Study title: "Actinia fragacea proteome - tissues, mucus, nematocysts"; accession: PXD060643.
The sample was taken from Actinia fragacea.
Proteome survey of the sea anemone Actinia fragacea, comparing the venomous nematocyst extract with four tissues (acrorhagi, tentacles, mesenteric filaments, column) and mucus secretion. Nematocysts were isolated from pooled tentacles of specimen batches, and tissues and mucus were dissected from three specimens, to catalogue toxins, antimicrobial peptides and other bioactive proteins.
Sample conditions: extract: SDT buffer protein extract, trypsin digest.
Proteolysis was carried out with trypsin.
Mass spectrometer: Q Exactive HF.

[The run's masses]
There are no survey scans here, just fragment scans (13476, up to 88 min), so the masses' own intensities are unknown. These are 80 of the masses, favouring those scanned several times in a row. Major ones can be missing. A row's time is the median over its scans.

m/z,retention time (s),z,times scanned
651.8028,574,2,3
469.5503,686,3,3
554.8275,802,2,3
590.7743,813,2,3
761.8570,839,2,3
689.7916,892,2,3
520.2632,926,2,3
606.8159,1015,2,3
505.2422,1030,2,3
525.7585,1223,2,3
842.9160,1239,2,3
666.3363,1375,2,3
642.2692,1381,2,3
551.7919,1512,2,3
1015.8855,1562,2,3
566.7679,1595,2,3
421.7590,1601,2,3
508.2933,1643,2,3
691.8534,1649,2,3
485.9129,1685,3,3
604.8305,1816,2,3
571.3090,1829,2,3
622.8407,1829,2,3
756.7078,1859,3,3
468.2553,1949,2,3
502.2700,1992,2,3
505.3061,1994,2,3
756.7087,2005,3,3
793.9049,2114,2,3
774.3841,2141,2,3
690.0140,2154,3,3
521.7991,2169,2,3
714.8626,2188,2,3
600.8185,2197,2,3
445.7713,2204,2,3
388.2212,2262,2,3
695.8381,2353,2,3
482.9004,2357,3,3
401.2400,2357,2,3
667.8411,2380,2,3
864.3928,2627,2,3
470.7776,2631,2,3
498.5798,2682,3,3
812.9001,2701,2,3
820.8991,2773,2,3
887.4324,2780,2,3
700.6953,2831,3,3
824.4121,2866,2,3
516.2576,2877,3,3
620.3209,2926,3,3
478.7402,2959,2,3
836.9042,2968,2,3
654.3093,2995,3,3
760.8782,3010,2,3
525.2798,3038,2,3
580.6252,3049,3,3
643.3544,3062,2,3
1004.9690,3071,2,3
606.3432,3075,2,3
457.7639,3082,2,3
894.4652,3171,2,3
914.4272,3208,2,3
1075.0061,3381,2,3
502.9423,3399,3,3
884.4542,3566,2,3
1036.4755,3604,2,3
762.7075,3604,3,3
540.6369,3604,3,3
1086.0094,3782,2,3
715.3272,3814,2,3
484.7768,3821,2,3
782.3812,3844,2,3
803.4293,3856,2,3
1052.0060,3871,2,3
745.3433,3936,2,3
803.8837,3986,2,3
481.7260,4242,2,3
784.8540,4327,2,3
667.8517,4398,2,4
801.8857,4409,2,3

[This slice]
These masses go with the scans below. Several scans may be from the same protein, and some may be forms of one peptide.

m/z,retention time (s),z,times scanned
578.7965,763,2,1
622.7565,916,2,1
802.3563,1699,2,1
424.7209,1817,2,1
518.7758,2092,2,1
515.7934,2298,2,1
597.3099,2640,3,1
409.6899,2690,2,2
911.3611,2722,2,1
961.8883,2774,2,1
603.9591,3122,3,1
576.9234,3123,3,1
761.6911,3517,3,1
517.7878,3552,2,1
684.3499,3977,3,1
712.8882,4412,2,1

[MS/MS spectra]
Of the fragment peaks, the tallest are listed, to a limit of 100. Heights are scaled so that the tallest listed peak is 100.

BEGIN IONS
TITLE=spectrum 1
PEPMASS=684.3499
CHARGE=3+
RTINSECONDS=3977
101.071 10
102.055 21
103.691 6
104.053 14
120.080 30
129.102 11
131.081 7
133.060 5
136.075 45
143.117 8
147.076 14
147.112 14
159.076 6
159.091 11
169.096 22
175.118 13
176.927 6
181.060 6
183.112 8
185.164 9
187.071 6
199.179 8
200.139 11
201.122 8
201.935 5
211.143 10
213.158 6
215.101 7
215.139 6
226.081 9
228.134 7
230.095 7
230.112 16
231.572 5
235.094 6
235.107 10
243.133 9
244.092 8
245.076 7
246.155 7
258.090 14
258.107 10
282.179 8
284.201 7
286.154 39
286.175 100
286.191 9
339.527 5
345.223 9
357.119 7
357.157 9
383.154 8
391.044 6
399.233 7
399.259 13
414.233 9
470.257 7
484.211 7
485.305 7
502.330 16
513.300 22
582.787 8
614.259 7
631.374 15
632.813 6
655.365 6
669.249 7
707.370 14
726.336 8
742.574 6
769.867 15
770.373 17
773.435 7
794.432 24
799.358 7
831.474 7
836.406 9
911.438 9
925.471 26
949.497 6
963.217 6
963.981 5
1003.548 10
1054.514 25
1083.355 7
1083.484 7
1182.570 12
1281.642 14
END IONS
Putative peptide: AKDVVPC(+57.02)VQEMYETILR (very strong)
From: AP complex subunit beta (LOC116292641, A0A6P8HJ22, Actinia tenebrosa)
Peak labels: {"imm. Q": 101.07, "imm. E": 102.06, "imm. M": 104.05, "imm. Y": 136.08, "y1": 175.12, "b2-NH3": 183.11, "b2": 200.14, "int VPC(+57.02)": 357.16, "b4": 414.23, "y4-NH3": 485.31, "y4": 502.33, "b5": 513.30, "y9-H2O 2+": 582.79, "int PC(+57.02)VQE": 614.26, "y5": 631.37, "y10-NH3 2+": 632.81, "y12 2+": 769.87, "b7": 770.37, "y6": 794.43, "y7": 925.47, "y8": 1054.51, "y9": 1182.57, "y10": 1281.64}

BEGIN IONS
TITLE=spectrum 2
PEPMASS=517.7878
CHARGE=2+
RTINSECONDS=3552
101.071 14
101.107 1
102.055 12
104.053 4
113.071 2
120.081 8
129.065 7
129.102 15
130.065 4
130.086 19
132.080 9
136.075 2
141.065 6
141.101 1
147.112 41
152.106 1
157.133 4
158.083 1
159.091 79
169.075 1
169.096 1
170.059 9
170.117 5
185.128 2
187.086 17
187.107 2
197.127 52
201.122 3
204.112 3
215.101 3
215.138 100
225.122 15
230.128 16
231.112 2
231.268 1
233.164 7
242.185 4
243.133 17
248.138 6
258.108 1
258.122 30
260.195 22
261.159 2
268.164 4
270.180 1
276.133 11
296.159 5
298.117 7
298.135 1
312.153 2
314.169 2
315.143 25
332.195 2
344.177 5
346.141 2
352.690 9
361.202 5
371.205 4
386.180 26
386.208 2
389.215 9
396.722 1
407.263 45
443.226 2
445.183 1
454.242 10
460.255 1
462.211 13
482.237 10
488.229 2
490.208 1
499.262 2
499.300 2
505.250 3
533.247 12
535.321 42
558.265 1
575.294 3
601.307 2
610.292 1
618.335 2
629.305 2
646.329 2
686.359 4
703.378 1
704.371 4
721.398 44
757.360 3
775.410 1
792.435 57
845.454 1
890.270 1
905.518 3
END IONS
Putative peptide: WQAFLELK (very strong)
From: a variant or close relative of LOW QUALITY PROTEIN: dynein heavy chain 8, axonemal-like (LOC116303772, A0A6P8ISM8, Actinia tenebrosa)
Peak labels: {"imm. Q": 101.07, "imm. K": 101.11, "imm. E": 102.06, "imm. F": 120.08, "y1-H2O": 129.10, "y1-NH3": 130.09, "y1": 147.11, "imm. W": 159.09, "y2-H2O": 242.19, "y2": 260.20, "b2-NH3": 298.12, "b2": 315.14, "int AFL": 332.20, "b3": 386.18, "int QAFL": 460.26, "a4": 505.25, "b4": 533.25, "a5": 618.34, "b5-NH3": 629.31, "b5": 646.33, "b6-H2O": 757.36}

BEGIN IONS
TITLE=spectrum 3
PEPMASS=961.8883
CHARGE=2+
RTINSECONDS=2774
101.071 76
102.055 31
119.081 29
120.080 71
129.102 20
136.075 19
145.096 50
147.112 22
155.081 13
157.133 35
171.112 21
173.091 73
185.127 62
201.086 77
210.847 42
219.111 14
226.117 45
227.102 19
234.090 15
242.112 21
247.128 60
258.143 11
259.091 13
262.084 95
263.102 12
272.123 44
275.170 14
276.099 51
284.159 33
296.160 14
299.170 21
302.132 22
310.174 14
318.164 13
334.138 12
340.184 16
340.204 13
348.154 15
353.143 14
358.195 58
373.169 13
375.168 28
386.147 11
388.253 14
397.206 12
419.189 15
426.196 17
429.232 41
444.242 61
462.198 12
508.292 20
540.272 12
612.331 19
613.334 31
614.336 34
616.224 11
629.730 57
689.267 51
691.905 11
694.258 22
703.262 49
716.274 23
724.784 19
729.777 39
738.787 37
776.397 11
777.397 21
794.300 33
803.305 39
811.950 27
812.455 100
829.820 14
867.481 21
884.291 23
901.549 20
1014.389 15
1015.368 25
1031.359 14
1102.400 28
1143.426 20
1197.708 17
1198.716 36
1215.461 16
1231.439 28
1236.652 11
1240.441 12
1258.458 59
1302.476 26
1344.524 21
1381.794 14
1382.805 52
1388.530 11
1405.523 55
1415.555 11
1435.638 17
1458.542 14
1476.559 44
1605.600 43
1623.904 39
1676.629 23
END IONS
Putative peptide: TC(+57.02)ISEGDHNEDFAEALD (very strong)
From: Gelsolin-like protein 1 (LOC116300248, A0A6P8IA26, Actinia tenebrosa)
Peak labels: {"imm. E": 102.06, "imm. F": 120.08, "a2": 234.09, "y2": 247.13, "b2": 262.08, "int AEA": 272.12, "y3": 318.16, "int DFA": 334.14, "int FAE": 348.15, "b3": 375.17, "int FAEA": 419.19, "b4": 462.20, "b11 2+": 629.73, "b12-H2O 2+": 694.26, "b12 2+": 703.26, "b13-H2O 2+": 729.78, "b13 2+": 738.79, "b14-H2O 2+": 794.30, "b14 2+": 803.31, "b15-H2O 2+": 829.82, "b9": 1014.39, "b10": 1143.43, "b11-H2O": 1240.44, "b11": 1258.46, "b12": 1405.52, "b13-H2O": 1458.54, "b13": 1476.56, "b14": 1605.60, "b15": 1676.63}

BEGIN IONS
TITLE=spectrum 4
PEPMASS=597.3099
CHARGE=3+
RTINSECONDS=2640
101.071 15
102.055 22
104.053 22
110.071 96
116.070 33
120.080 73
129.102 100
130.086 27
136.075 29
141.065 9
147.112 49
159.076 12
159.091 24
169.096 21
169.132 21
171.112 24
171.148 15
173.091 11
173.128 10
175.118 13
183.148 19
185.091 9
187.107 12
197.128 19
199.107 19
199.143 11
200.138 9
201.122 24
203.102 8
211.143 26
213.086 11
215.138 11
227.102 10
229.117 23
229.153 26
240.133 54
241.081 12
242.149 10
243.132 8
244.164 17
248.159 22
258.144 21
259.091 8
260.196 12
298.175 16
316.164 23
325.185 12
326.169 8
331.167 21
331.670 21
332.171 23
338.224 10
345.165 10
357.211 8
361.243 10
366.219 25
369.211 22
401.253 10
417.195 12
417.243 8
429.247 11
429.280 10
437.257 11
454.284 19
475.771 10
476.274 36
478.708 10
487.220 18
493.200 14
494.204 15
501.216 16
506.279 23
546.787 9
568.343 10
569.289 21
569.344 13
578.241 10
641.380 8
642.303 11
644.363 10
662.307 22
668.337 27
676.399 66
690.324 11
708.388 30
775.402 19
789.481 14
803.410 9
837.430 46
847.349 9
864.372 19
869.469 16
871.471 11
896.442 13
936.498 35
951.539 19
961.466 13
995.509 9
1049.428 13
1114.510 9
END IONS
Putative peptide: unknown

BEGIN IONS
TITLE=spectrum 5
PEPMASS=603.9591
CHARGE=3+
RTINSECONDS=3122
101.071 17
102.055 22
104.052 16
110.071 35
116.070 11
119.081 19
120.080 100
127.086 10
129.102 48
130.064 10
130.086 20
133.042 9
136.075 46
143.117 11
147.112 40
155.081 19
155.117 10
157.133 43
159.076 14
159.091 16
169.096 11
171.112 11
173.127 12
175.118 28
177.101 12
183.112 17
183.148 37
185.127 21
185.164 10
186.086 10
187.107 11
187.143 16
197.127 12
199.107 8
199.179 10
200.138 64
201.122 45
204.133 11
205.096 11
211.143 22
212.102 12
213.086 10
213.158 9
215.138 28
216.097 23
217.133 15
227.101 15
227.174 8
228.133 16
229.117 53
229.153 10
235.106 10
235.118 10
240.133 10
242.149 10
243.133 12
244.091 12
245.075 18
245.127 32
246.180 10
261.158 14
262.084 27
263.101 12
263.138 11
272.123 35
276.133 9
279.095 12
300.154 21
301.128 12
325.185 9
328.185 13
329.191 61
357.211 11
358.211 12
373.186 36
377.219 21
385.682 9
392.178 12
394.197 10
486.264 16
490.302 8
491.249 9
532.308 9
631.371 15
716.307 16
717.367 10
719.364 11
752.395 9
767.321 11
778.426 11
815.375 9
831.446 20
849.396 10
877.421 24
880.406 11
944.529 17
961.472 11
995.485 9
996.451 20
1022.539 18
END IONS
Putative peptide: FPHYGNVNEDFIMVK (strong)
From: 60S ribosomal protein L3-like (LOC116289539, A0A6P8HIE7, Actinia tenebrosa)
Peak labels: {"imm. E": 102.06, "imm. M": 104.05, "imm. H": 110.07, "imm. F": 120.08, "y1-H2O": 129.10, "y1-NH3": 130.09, "imm. Y": 136.08, "y1": 147.11, "a2": 217.13, "y2-NH3": 229.15, "b2": 245.13, "y2": 246.18, "y3": 377.22, "y4": 490.30, "b6": 716.31, "y6": 752.40, "b7": 815.38, "y8": 995.49}

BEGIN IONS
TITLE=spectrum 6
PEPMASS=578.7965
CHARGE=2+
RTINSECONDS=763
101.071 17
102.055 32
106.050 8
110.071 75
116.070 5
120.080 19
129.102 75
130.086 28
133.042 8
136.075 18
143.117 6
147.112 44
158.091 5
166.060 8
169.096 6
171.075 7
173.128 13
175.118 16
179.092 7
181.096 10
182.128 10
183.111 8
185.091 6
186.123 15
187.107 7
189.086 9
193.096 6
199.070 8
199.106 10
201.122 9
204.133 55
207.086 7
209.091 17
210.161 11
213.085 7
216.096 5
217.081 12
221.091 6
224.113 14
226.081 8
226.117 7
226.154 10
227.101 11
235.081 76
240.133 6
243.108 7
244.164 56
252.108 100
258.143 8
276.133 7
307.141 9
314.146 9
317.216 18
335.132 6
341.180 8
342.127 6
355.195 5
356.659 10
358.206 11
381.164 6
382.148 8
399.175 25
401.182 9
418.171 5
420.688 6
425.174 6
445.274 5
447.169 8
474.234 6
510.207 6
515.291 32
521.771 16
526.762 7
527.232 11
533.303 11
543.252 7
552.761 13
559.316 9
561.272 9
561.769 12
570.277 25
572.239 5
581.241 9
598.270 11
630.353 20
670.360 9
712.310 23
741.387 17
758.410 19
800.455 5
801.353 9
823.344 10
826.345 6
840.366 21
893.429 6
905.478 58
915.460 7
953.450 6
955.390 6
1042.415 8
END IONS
Putative peptide: NHFQANQLGK (very strong)
From: Protein transport protein Sec24A-like (LOC116307682, A0A6P8J2N8, Actinia tenebrosa)
Peak labels: {"imm. Q": 101.07, "imm. H": 110.07, "imm. F": 120.08, "y1-H2O": 129.10, "y1-NH3": 130.09, "y1": 147.11, "y2-H2O": 186.12, "y2-NH3": 187.11, "y2": 204.13, "a2": 224.11, "b2-NH3": 235.08, "int NQ": 243.11, "b2": 252.11, "int FQ": 276.13, "int QAN": 314.15, "y3": 317.22, "b6 2+": 356.66, "b3-H2O": 381.16, "b3-NH3": 382.15, "b3": 399.18, "b7 2+": 420.69, "y4": 445.27, "b4-NH3": 510.21, "y9 2+": 521.77, "b4": 527.23, "y5": 559.32, "precursor-NH3 2+": 570.28, "b5-NH3": 581.24, "b5": 598.27, "y6": 630.35, "b6": 712.31, "y7-NH3": 741.39, "y7": 758.41, "b7-NH3": 823.34, "b7": 840.37, "y8": 905.48, "b8": 953.45}

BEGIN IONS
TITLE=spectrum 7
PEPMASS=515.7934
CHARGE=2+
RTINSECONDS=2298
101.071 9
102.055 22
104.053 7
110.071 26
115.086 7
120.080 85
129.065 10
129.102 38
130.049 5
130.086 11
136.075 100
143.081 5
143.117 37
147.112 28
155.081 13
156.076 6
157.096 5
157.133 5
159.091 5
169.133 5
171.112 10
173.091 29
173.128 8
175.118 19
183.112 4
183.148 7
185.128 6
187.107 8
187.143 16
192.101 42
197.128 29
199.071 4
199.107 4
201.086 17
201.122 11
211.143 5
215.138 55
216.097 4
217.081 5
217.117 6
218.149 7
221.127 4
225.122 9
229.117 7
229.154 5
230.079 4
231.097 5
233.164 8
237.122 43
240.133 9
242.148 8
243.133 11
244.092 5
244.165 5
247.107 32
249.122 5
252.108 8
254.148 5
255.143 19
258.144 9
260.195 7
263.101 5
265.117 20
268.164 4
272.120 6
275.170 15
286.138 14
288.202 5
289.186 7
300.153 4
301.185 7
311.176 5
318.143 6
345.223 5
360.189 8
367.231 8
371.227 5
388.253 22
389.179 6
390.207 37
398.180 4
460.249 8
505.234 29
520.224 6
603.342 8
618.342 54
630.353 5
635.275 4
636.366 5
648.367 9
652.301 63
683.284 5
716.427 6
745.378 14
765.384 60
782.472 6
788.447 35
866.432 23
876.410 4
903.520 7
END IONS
Putative peptide: EIGITELGAK (very strong)
From: LOW QUALITY PROTEIN: dynein heavy chain 8, axonemal-like (LOC116303772, A0A6P8ISM8, Actinia tenebrosa)
Peak labels: {"a1": 102.06, "y1-H2O": 129.10, "y1-NH3": 130.09, "y1": 147.11, "y2-NH3": 201.12, "a2": 215.14, "y2": 218.15, "b2-H2O": 225.12, "int LGA": 242.15, "b2": 243.13, "y3-NH3": 258.14, "y3": 275.17, "b3": 300.15, "y4-NH3": 371.23, "y4": 388.25, "y6": 618.34, "y8": 788.45}

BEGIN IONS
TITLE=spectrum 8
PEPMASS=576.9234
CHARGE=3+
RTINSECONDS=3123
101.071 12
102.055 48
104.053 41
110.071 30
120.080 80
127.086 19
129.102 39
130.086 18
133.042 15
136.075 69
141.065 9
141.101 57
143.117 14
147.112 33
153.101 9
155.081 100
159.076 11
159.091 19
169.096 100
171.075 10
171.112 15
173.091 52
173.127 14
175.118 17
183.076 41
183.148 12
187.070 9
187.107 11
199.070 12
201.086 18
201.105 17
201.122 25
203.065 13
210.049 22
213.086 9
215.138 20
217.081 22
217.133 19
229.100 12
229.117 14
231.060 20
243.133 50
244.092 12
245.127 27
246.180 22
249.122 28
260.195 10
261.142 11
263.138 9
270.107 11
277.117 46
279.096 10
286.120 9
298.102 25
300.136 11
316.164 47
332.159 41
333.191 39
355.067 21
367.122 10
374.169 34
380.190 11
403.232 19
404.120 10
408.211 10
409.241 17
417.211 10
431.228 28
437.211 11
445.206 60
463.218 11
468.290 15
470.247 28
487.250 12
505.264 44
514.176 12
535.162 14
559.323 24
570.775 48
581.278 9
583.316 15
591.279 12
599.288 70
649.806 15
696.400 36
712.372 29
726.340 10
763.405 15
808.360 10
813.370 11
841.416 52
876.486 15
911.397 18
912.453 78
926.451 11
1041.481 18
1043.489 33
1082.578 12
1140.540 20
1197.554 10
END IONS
Putative peptide: EADDTGPMAELEHWK (very strong)
From: LOW QUALITY PROTEIN: dynein heavy chain 8, axonemal-like (LOC116303772, A0A6P8ISM8, Actinia tenebrosa)
Peak labels: {"a1": 102.06, "imm. M": 104.05, "imm. H": 110.07, "y1-H2O": 129.10, "y1-NH3": 130.09, "y1": 147.11, "imm. W": 159.09, "a2": 173.09, "b2-H2O": 183.08, "b2": 201.09, "int GPM": 286.12, "b3-H2O": 298.10, "int PMA": 300.14, "y2-NH3": 316.16, "y2": 333.19, "int LEH": 380.19, "int MAEL": 445.21, "y3": 470.25, "b5-H2O": 514.18, "y9 2+": 570.78, "y4-H2O": 581.28, "y4": 599.29, "y11 2+": 649.81, "y5": 712.37, "y6": 841.42, "y7": 912.45, "y8": 1043.49, "y9": 1140.54, "y10": 1197.55}
Probably co-isolated: MC(+57.02)DQISDAILDAHLK, charge 3, m/z 577.28; its peaks: y2 260.20, y4 468.29, b4 535.16, y5 583.32, y6 696.40, y10 1082.58

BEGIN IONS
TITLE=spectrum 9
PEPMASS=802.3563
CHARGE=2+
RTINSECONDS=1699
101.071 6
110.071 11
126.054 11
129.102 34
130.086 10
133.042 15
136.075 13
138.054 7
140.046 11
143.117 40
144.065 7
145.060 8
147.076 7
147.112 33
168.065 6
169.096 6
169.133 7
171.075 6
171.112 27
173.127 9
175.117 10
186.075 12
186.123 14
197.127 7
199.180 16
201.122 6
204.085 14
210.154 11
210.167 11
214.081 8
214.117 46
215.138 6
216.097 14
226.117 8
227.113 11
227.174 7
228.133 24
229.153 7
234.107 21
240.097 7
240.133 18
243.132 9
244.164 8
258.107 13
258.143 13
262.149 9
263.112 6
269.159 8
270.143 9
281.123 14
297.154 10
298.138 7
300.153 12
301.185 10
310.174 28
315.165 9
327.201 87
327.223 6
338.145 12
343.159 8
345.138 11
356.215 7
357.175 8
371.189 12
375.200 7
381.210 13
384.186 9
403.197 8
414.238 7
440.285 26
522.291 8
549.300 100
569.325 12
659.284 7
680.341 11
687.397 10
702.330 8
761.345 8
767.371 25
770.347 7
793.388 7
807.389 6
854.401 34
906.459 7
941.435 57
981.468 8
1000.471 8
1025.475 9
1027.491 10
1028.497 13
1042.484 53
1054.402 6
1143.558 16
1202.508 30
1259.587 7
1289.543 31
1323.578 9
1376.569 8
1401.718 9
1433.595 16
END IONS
Putative peptide: GLGSSC(+57.02)TSSSMPAAYK (very strong)
From: DBH-like monooxygenase protein 1 homolog isoform X1 (LOC116305630, A0A6P8J0I7, Actinia tenebrosa)
Peak labels: {"y1-H2O": 129.10, "y1-NH3": 130.09, "imm. C(cam)": 133.04, "imm. Y": 136.08, "a2": 143.12, "y1": 147.11, "b2": 171.11, "b3": 228.13, "int PAA": 240.13, "int LGS": 258.14, "b4-H2O": 297.15, "y2": 310.17, "b4": 315.17, "y3": 381.21, "b5-H2O": 384.19, "int PAAY": 403.20, "y5": 549.30, "y6": 680.34, "y7": 767.37, "y8": 854.40, "y9": 941.44, "y10": 1042.48, "y11": 1202.51, "y12": 1289.54, "y13": 1376.57, "y14": 1433.60}

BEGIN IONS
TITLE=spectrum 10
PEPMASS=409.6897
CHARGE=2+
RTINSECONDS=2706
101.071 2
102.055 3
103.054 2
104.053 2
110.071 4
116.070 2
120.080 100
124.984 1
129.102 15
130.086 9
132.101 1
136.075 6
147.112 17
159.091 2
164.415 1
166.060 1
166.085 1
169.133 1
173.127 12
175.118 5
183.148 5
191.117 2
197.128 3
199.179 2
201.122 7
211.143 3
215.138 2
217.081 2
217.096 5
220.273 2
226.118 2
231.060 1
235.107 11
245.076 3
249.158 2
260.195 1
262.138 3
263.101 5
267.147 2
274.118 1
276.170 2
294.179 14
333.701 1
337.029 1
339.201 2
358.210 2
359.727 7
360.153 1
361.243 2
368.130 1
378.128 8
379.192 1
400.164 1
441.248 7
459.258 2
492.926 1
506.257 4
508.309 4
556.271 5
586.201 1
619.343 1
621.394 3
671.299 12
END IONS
Putative peptide: LVNNDM(+15.99)P (strong)
From: Uncharacterized protein LOC116299945 isoform X1 (LOC116299945, A0A6P8I8Y7, Actinia tenebrosa)
Peak labels: {"imm. M": 104.05, "y1": 116.07, "y2": 263.10, "y3": 378.13, "b4": 441.25, "b5": 556.27}

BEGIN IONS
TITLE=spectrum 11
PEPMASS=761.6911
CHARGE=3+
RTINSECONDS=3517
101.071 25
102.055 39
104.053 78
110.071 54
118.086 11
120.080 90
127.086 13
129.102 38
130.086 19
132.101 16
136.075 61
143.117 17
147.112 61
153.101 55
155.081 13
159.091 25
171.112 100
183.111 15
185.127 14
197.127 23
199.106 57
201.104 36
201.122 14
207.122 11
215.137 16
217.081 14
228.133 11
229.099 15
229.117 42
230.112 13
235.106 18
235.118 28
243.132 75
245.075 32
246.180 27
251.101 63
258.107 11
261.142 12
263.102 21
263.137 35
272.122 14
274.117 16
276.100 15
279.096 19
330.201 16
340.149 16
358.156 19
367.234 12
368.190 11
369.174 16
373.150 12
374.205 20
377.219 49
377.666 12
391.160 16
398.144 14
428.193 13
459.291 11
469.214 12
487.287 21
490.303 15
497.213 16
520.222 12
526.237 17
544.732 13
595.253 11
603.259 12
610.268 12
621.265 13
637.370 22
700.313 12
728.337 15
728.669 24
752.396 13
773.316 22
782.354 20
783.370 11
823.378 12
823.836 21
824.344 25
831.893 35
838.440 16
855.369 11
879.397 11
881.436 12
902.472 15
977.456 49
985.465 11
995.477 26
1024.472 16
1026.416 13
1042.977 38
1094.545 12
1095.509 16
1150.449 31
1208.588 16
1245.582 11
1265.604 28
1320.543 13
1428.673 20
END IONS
Relative to scan 5, the neutral mass is about 473.20 Da heavier. Recurring here: scan 5's y1, y2, y3, y4, y6 and y8.
Putative peptide: TPM(+15.99)GAFPHYGNVNEDFIMVK (very strong)
From: 60S ribosomal protein L3-like (LOC116289539, A0A6P8HIE7, Actinia tenebrosa)
Peak labels: {"imm. E": 102.06, "imm. M": 104.05, "imm. H": 110.07, "imm. F": 120.08, "y1-H2O": 129.10, "y1-NH3": 130.09, "imm. Y": 136.08, "y1": 147.11, "a2": 171.11, "b2": 199.11, "int PH-CO": 207.12, "int ED-CO": 217.08, "int DF-CO": 235.11, "int PH": 235.12, "int ED": 245.08, "y2": 246.18, "int DF": 263.10, "int M(+15.99)GA": 276.10, "y6-NH3 2+": 368.19, "int PM(+15.99)GA": 373.15, "y3": 377.22, "b8 2+": 428.19, "y4": 490.30, "int PM(+15.99)GAF": 520.22, "b11 2+": 595.25, "b6-H2O": 603.26, "b6": 621.27, "y5": 637.37, "b7-H2O": 700.31, "y6": 752.40, "y13 2+": 783.37, "y14-NH3 2+": 823.38, "b15 2+": 823.84, "b15 2+ M+1": 824.34, "y14 2+": 831.89, "b8": 855.37, "y7": 881.44, "y8": 995.48, "y18 2+": 1042.98, "y9": 1094.55, "y10": 1208.59, "y11": 1265.60, "y12": 1428.67}

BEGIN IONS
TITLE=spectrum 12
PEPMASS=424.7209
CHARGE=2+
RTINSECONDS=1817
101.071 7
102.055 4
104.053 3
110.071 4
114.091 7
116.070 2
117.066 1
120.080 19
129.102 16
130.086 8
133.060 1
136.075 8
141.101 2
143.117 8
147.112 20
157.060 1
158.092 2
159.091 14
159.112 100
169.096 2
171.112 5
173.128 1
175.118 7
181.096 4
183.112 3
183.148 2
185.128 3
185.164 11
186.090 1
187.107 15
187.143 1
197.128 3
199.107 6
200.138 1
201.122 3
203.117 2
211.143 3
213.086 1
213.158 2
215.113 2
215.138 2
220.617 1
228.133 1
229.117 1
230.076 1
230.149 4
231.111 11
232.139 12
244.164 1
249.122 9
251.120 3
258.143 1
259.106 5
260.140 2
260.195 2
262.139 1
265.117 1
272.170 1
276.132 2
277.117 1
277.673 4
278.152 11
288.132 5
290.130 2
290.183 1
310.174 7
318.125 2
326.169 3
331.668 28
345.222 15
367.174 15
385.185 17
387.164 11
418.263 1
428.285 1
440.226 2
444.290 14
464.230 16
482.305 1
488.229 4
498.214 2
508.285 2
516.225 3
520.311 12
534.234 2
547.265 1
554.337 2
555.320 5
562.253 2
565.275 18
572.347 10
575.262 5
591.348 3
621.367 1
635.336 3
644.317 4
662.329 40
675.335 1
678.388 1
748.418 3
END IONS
Putative peptide: SVPTWMK (strong)
From: Small ribosomal subunit protein uS15 (LOC116299558, A0A6P8I7U3, Actinia tenebrosa)
Peak labels: {"imm. M": 104.05, "y1-H2O": 129.10, "y1-NH3": 130.09, "y1": 147.11, "imm. W": 159.09, "a2": 159.11, "b2-H2O": 169.10, "int PT-CO": 171.11, "int PT-H2O": 181.10, "b2": 187.11, "int VP": 197.13, "int PT": 199.11, "y2-H2O": 260.14, "y2": 278.15, "int TW": 288.13, "int WM-CO": 290.13, "int WM": 318.13, "y5 2+": 331.67, "int PTW-H2O": 367.17, "int PTW": 385.19, "y3": 464.23, "int PTWM": 516.23, "y4-H2O": 547.27, "y4": 565.28, "y5-H2O": 644.32, "y5": 662.33}

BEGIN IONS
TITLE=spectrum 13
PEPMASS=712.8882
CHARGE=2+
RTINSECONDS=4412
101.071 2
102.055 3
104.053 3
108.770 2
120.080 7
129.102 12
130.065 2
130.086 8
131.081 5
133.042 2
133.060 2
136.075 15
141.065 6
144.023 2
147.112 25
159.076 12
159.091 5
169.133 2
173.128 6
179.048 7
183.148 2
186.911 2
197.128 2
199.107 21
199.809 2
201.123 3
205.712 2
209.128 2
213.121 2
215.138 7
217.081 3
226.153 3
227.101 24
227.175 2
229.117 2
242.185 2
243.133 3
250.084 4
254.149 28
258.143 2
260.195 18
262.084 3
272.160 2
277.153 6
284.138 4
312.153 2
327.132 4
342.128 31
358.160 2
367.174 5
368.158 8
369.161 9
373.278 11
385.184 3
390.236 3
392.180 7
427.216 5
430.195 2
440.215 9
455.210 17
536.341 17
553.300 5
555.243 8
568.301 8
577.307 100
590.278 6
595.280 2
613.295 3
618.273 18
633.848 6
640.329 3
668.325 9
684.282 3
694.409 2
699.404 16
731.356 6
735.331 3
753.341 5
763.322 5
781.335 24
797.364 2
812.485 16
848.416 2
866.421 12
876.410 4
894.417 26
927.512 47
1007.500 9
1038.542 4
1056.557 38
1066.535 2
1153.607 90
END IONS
Putative peptide: ASLPEDLYYLIK (very strong)
From: Small ribosomal subunit protein uS15 (LOC116299558, A0A6P8I7U3, Actinia tenebrosa)
Peak labels: {"imm. E": 102.06, "y1-H2O": 129.10, "y1-NH3": 130.09, "a2": 131.08, "imm. Y": 136.08, "b2-H2O": 141.07, "y1": 147.11, "b2": 159.08, "int SL-CO": 173.13, "int PE-CO": 199.11, "int SL": 201.12, "int PE": 227.10, "int LI": 227.18, "int DL": 229.12, "y2-H2O": 242.19, "b3-H2O": 254.15, "y2": 260.20, "b3": 272.16, "int LY": 277.15, "int YY": 327.13, "int PED": 342.13, "int EDL": 358.16, "y3": 373.28, "int YLI": 390.24, "int DLY": 392.18, "int SLPE": 427.22, "int LYY": 440.22, "int LPED": 455.21, "y4": 536.34, "int LYYL": 553.30, "int DLYY": 555.24, "y9-H2O 2+": 568.30, "y9 2+": 577.31, "int PEDLY": 618.27, "y10 2+": 633.85, "y5": 699.40, "int PEDLYY": 781.34, "y6": 812.49, "y7": 927.51, "y8-H2O": 1038.54, "y8": 1056.56, "y9": 1153.61}

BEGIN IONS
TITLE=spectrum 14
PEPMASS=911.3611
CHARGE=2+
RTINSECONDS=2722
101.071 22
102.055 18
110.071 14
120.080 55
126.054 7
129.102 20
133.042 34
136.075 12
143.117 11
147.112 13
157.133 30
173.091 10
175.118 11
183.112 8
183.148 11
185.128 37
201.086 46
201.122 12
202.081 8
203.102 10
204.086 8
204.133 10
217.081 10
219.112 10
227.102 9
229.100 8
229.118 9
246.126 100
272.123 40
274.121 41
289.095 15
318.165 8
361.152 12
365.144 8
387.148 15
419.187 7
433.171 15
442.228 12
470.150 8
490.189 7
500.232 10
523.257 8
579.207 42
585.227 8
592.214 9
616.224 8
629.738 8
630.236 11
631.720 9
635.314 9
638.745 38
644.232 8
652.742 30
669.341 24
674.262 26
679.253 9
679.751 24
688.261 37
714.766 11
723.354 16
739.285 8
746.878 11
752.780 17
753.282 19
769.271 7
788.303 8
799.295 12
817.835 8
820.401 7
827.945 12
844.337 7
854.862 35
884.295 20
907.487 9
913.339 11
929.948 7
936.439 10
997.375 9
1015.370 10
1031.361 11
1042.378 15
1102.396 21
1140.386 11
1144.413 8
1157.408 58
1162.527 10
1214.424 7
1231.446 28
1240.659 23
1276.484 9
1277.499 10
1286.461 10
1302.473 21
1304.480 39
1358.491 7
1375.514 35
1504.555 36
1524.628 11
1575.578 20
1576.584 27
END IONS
Compared with scan 3, the neutral mass is about 101.05 Da lighter. Recurring here: scan 3's y3. Moved by the same mass: scan 3's b3 to 274.12 (b2 here), b4 to 361.15 (b3 here), b9 to 913.34 (b8 here), b10 to 1042.38 (b9 here), b11 to 1157.41 (b10 here).
Putative peptide: C(+57.02)ISEGDHNEDFAEALD (very strong)
From: Gelsolin-like protein 1 (LOC116300248, A0A6P8IA26, Actinia tenebrosa)
Peak labels: {"imm. E": 102.06, "imm. H": 110.07, "imm. F": 120.08, "a1": 133.04, "int AL-CO": 157.13, "int AE-CO": 173.09, "int IS-H2O": 183.11, "int AL": 185.13, "int AE": 201.09, "int IS": 201.12, "int SE": 217.08, "int FA": 219.11, "y2-H2O": 229.12, "a2": 246.13, "int AEA": 272.12, "b2": 274.12, "y3": 318.17, "b3": 361.15, "int FAEA": 419.19, "b4": 490.19, "y5-H2O": 500.23, "b10 2+": 579.21, "y11-NH3 2+": 629.74, "y11-NH3 2+ M+1": 630.24, "b6-H2O": 644.23, "b11 2+": 652.74, "b12-H2O 2+": 679.25, "b12-NH3 2+": 679.75, "b12 2+": 688.26, "b13 2+": 752.78, "b13 2+ M+1": 753.28, "b14 2+": 788.30, "b7": 799.30, "b8": 913.34, "b9": 1042.38, "b10-NH3": 1140.39, "b10": 1157.41, "a11": 1276.48, "b11-H2O": 1286.46, "b11": 1304.48, "b12-NH3": 1358.49, "b12": 1375.51, "b13": 1504.56, "b14": 1575.58, "b14 M+1": 1576.58}

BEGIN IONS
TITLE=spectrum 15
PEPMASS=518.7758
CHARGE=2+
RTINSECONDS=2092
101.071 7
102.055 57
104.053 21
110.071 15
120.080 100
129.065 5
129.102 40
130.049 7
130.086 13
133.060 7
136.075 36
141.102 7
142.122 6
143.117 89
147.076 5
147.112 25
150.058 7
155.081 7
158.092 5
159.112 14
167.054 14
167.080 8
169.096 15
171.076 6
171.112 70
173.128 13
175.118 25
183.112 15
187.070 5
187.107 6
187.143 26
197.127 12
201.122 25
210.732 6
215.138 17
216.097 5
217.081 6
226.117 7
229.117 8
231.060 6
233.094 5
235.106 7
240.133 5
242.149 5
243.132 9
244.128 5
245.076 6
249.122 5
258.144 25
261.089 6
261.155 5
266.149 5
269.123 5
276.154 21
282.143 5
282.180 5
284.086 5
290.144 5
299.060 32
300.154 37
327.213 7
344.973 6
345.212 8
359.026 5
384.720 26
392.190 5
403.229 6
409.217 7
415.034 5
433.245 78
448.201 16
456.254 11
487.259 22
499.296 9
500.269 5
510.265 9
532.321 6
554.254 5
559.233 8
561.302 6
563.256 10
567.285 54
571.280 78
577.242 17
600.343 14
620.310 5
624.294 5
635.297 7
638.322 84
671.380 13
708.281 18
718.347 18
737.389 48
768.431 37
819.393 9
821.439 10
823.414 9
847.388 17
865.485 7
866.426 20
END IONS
Putative peptide: GLEVAGTFSR (very strong)
From: AP complex subunit beta (LOC116292641, A0A6P8HJ22, Actinia tenebrosa)
Peak labels: {"imm. E": 102.06, "imm. F": 120.08, "a2": 143.12, "y1-NH3": 158.09, "b2": 171.11, "y1": 175.12, "b3-H2O": 282.14, "b3": 300.15, "y3-NH3": 392.19, "y3": 409.22, "y4": 510.27, "y5": 567.29, "y6-H2O": 620.31, "y6": 638.32, "y7": 737.39, "y8": 866.43}
Probably co-isolated: RGLEDFEMEGDEK, charge 3, m/z 518.90; its peaks: y1 147.11, y2 276.15, b3 327.21, y4 448.20, b4 456.25, b5 571.28, y5 577.24, y6 708.28, b6 718.35, b7 847.39

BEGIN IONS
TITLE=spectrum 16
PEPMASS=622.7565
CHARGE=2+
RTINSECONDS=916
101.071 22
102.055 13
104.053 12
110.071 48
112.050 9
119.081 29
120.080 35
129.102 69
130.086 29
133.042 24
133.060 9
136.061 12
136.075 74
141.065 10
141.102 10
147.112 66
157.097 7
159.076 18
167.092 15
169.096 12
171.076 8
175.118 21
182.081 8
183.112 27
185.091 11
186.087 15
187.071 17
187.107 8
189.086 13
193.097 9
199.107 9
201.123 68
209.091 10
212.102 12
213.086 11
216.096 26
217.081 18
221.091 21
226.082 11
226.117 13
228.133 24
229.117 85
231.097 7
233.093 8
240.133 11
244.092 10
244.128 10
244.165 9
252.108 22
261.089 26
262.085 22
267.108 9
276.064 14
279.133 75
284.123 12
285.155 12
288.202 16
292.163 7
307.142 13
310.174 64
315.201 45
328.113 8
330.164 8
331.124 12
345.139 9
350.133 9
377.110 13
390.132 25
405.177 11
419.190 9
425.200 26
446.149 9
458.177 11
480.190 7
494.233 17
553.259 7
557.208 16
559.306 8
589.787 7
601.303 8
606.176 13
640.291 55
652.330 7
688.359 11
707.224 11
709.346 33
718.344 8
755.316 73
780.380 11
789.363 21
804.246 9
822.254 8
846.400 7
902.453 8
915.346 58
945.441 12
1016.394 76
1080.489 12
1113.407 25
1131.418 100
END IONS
Putative peptide: IDTC(+57.02)DSQDYK (very strong)
From: DBH-like monooxygenase protein 1 homolog isoform X1 (LOC116305630, A0A6P8J0I7, Actinia tenebrosa)
Peak labels: {"imm. Q": 101.07, "y1-H2O": 129.10, "y1-NH3": 130.09, "imm. C(cam)": 133.04, "imm. Y": 136.08, "y1": 147.11, "a2": 201.12, "b2": 229.12, "y2-H2O": 292.16, "y2": 310.17, "b3": 330.16, "int DSQ": 331.12, "int DTC(+57.02)": 377.11, "y3": 425.20, "int DSQD": 446.15, "y7 2+": 458.18, "y4": 553.26, "y9-H2O 2+": 557.21, "y5": 640.29, "y6": 755.32, "y7": 915.35, "y8": 1016.39, "y9-H2O": 1113.41, "y9": 1131.42}

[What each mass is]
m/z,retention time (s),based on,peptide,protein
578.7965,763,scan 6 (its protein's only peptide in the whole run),NHFQANQLGK,Protein transport protein Sec24A-like (A0A6P8J2N8) (rests on one peptide)
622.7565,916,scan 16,IDTC(+57.02)DSQDYK,DBH-like monooxygenase protein 1 homolog isoform X1 (A0A6P8J0I7)
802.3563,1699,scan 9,GLGSSC(+57.02)TSSSMPAAYK,DBH-like monooxygenase protein 1 homolog isoform X1 (A0A6P8J0I7)
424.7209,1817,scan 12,SVPTWMK,Small ribosomal subunit protein uS15 (A0A6P8I7U3)
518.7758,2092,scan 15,GLEVAGTFSR,AP complex subunit beta (A0A6P8HJ22)
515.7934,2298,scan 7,EIGITELGAK,"LOW QUALITY PROTEIN: dynein heavy chain 8, axonemal-like (A0A6P8ISM8)"
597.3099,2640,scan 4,unassigned,-
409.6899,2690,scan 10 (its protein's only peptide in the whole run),LVNNDM(+15.99)P,Uncharacterized protein LOC116299945 isoform X1 (A0A6P8I8Y7) (rests on one peptide)
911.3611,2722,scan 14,C(+57.02)ISEGDHNEDFAEALD,Gelsolin-like protein 1 (A0A6P8IA26)
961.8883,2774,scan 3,TC(+57.02)ISEGDHNEDFAEALD,Gelsolin-like protein 1 (A0A6P8IA26)
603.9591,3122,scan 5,FPHYGNVNEDFIMVK,60S ribosomal protein L3-like (A0A6P8HIE7)
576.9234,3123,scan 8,EADDTGPMAELEHWK,"LOW QUALITY PROTEIN: dynein heavy chain 8, axonemal-like (A0A6P8ISM8)"
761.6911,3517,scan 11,TPM(+15.99)GAFPHYGNVNEDFIMVK,60S ribosomal protein L3-like (A0A6P8HIE7)
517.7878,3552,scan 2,WQAFLELK,"a variant or close relative of LOW QUALITY PROTEIN: dynein heavy chain 8, axonemal-like (A0A6P8ISM8)"
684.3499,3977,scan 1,AKDVVPC(+57.02)VQEMYETILR,AP complex subunit beta (A0A6P8HJ22)
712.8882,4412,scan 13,ASLPEDLYYLIK,Small ribosomal subunit protein uS15 (A0A6P8I7U3)

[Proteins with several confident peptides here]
- Scans 1 and 15: 2 peptides of AP complex subunit beta (LOC116292641, A0A6P8HJ22, Actinia tenebrosa). These scans cover residues 724-733 and 922-938 of its 939 residues.
- Scans 2, 7 and 8: 3 peptides of LOW QUALITY PROTEIN: dynein heavy chain 8, axonemal-like (LOC116303772, A0A6P8ISM8, Actinia tenebrosa) or of its close relatives.
- Scans 3 and 14: 2 peptides of Gelsolin-like protein 1 (LOC116300248, A0A6P8IA26, Actinia tenebrosa). These scans cover residues 350-366 of its 366 residues.
- Scans 5 and 11: 2 peptides of 60S ribosomal protein L3-like (LOC116289539, A0A6P8HIE7, Actinia tenebrosa). These scans cover residues 316-335 of its 406 residues.
- Scans 9 and 16: 2 peptides of DBH-like monooxygenase protein 1 homolog isoform X1 (LOC116305630, A0A6P8J0I7, Actinia tenebrosa). These scans cover residues 128-137 and 484-499 of its 617 residues.
- Scans 12 and 13: 2 peptides of Small ribosomal subunit protein uS15 (LOC116299558, A0A6P8I7U3, Actinia tenebrosa). These scans cover residues 21-27 and 82-93 of its 151 residues.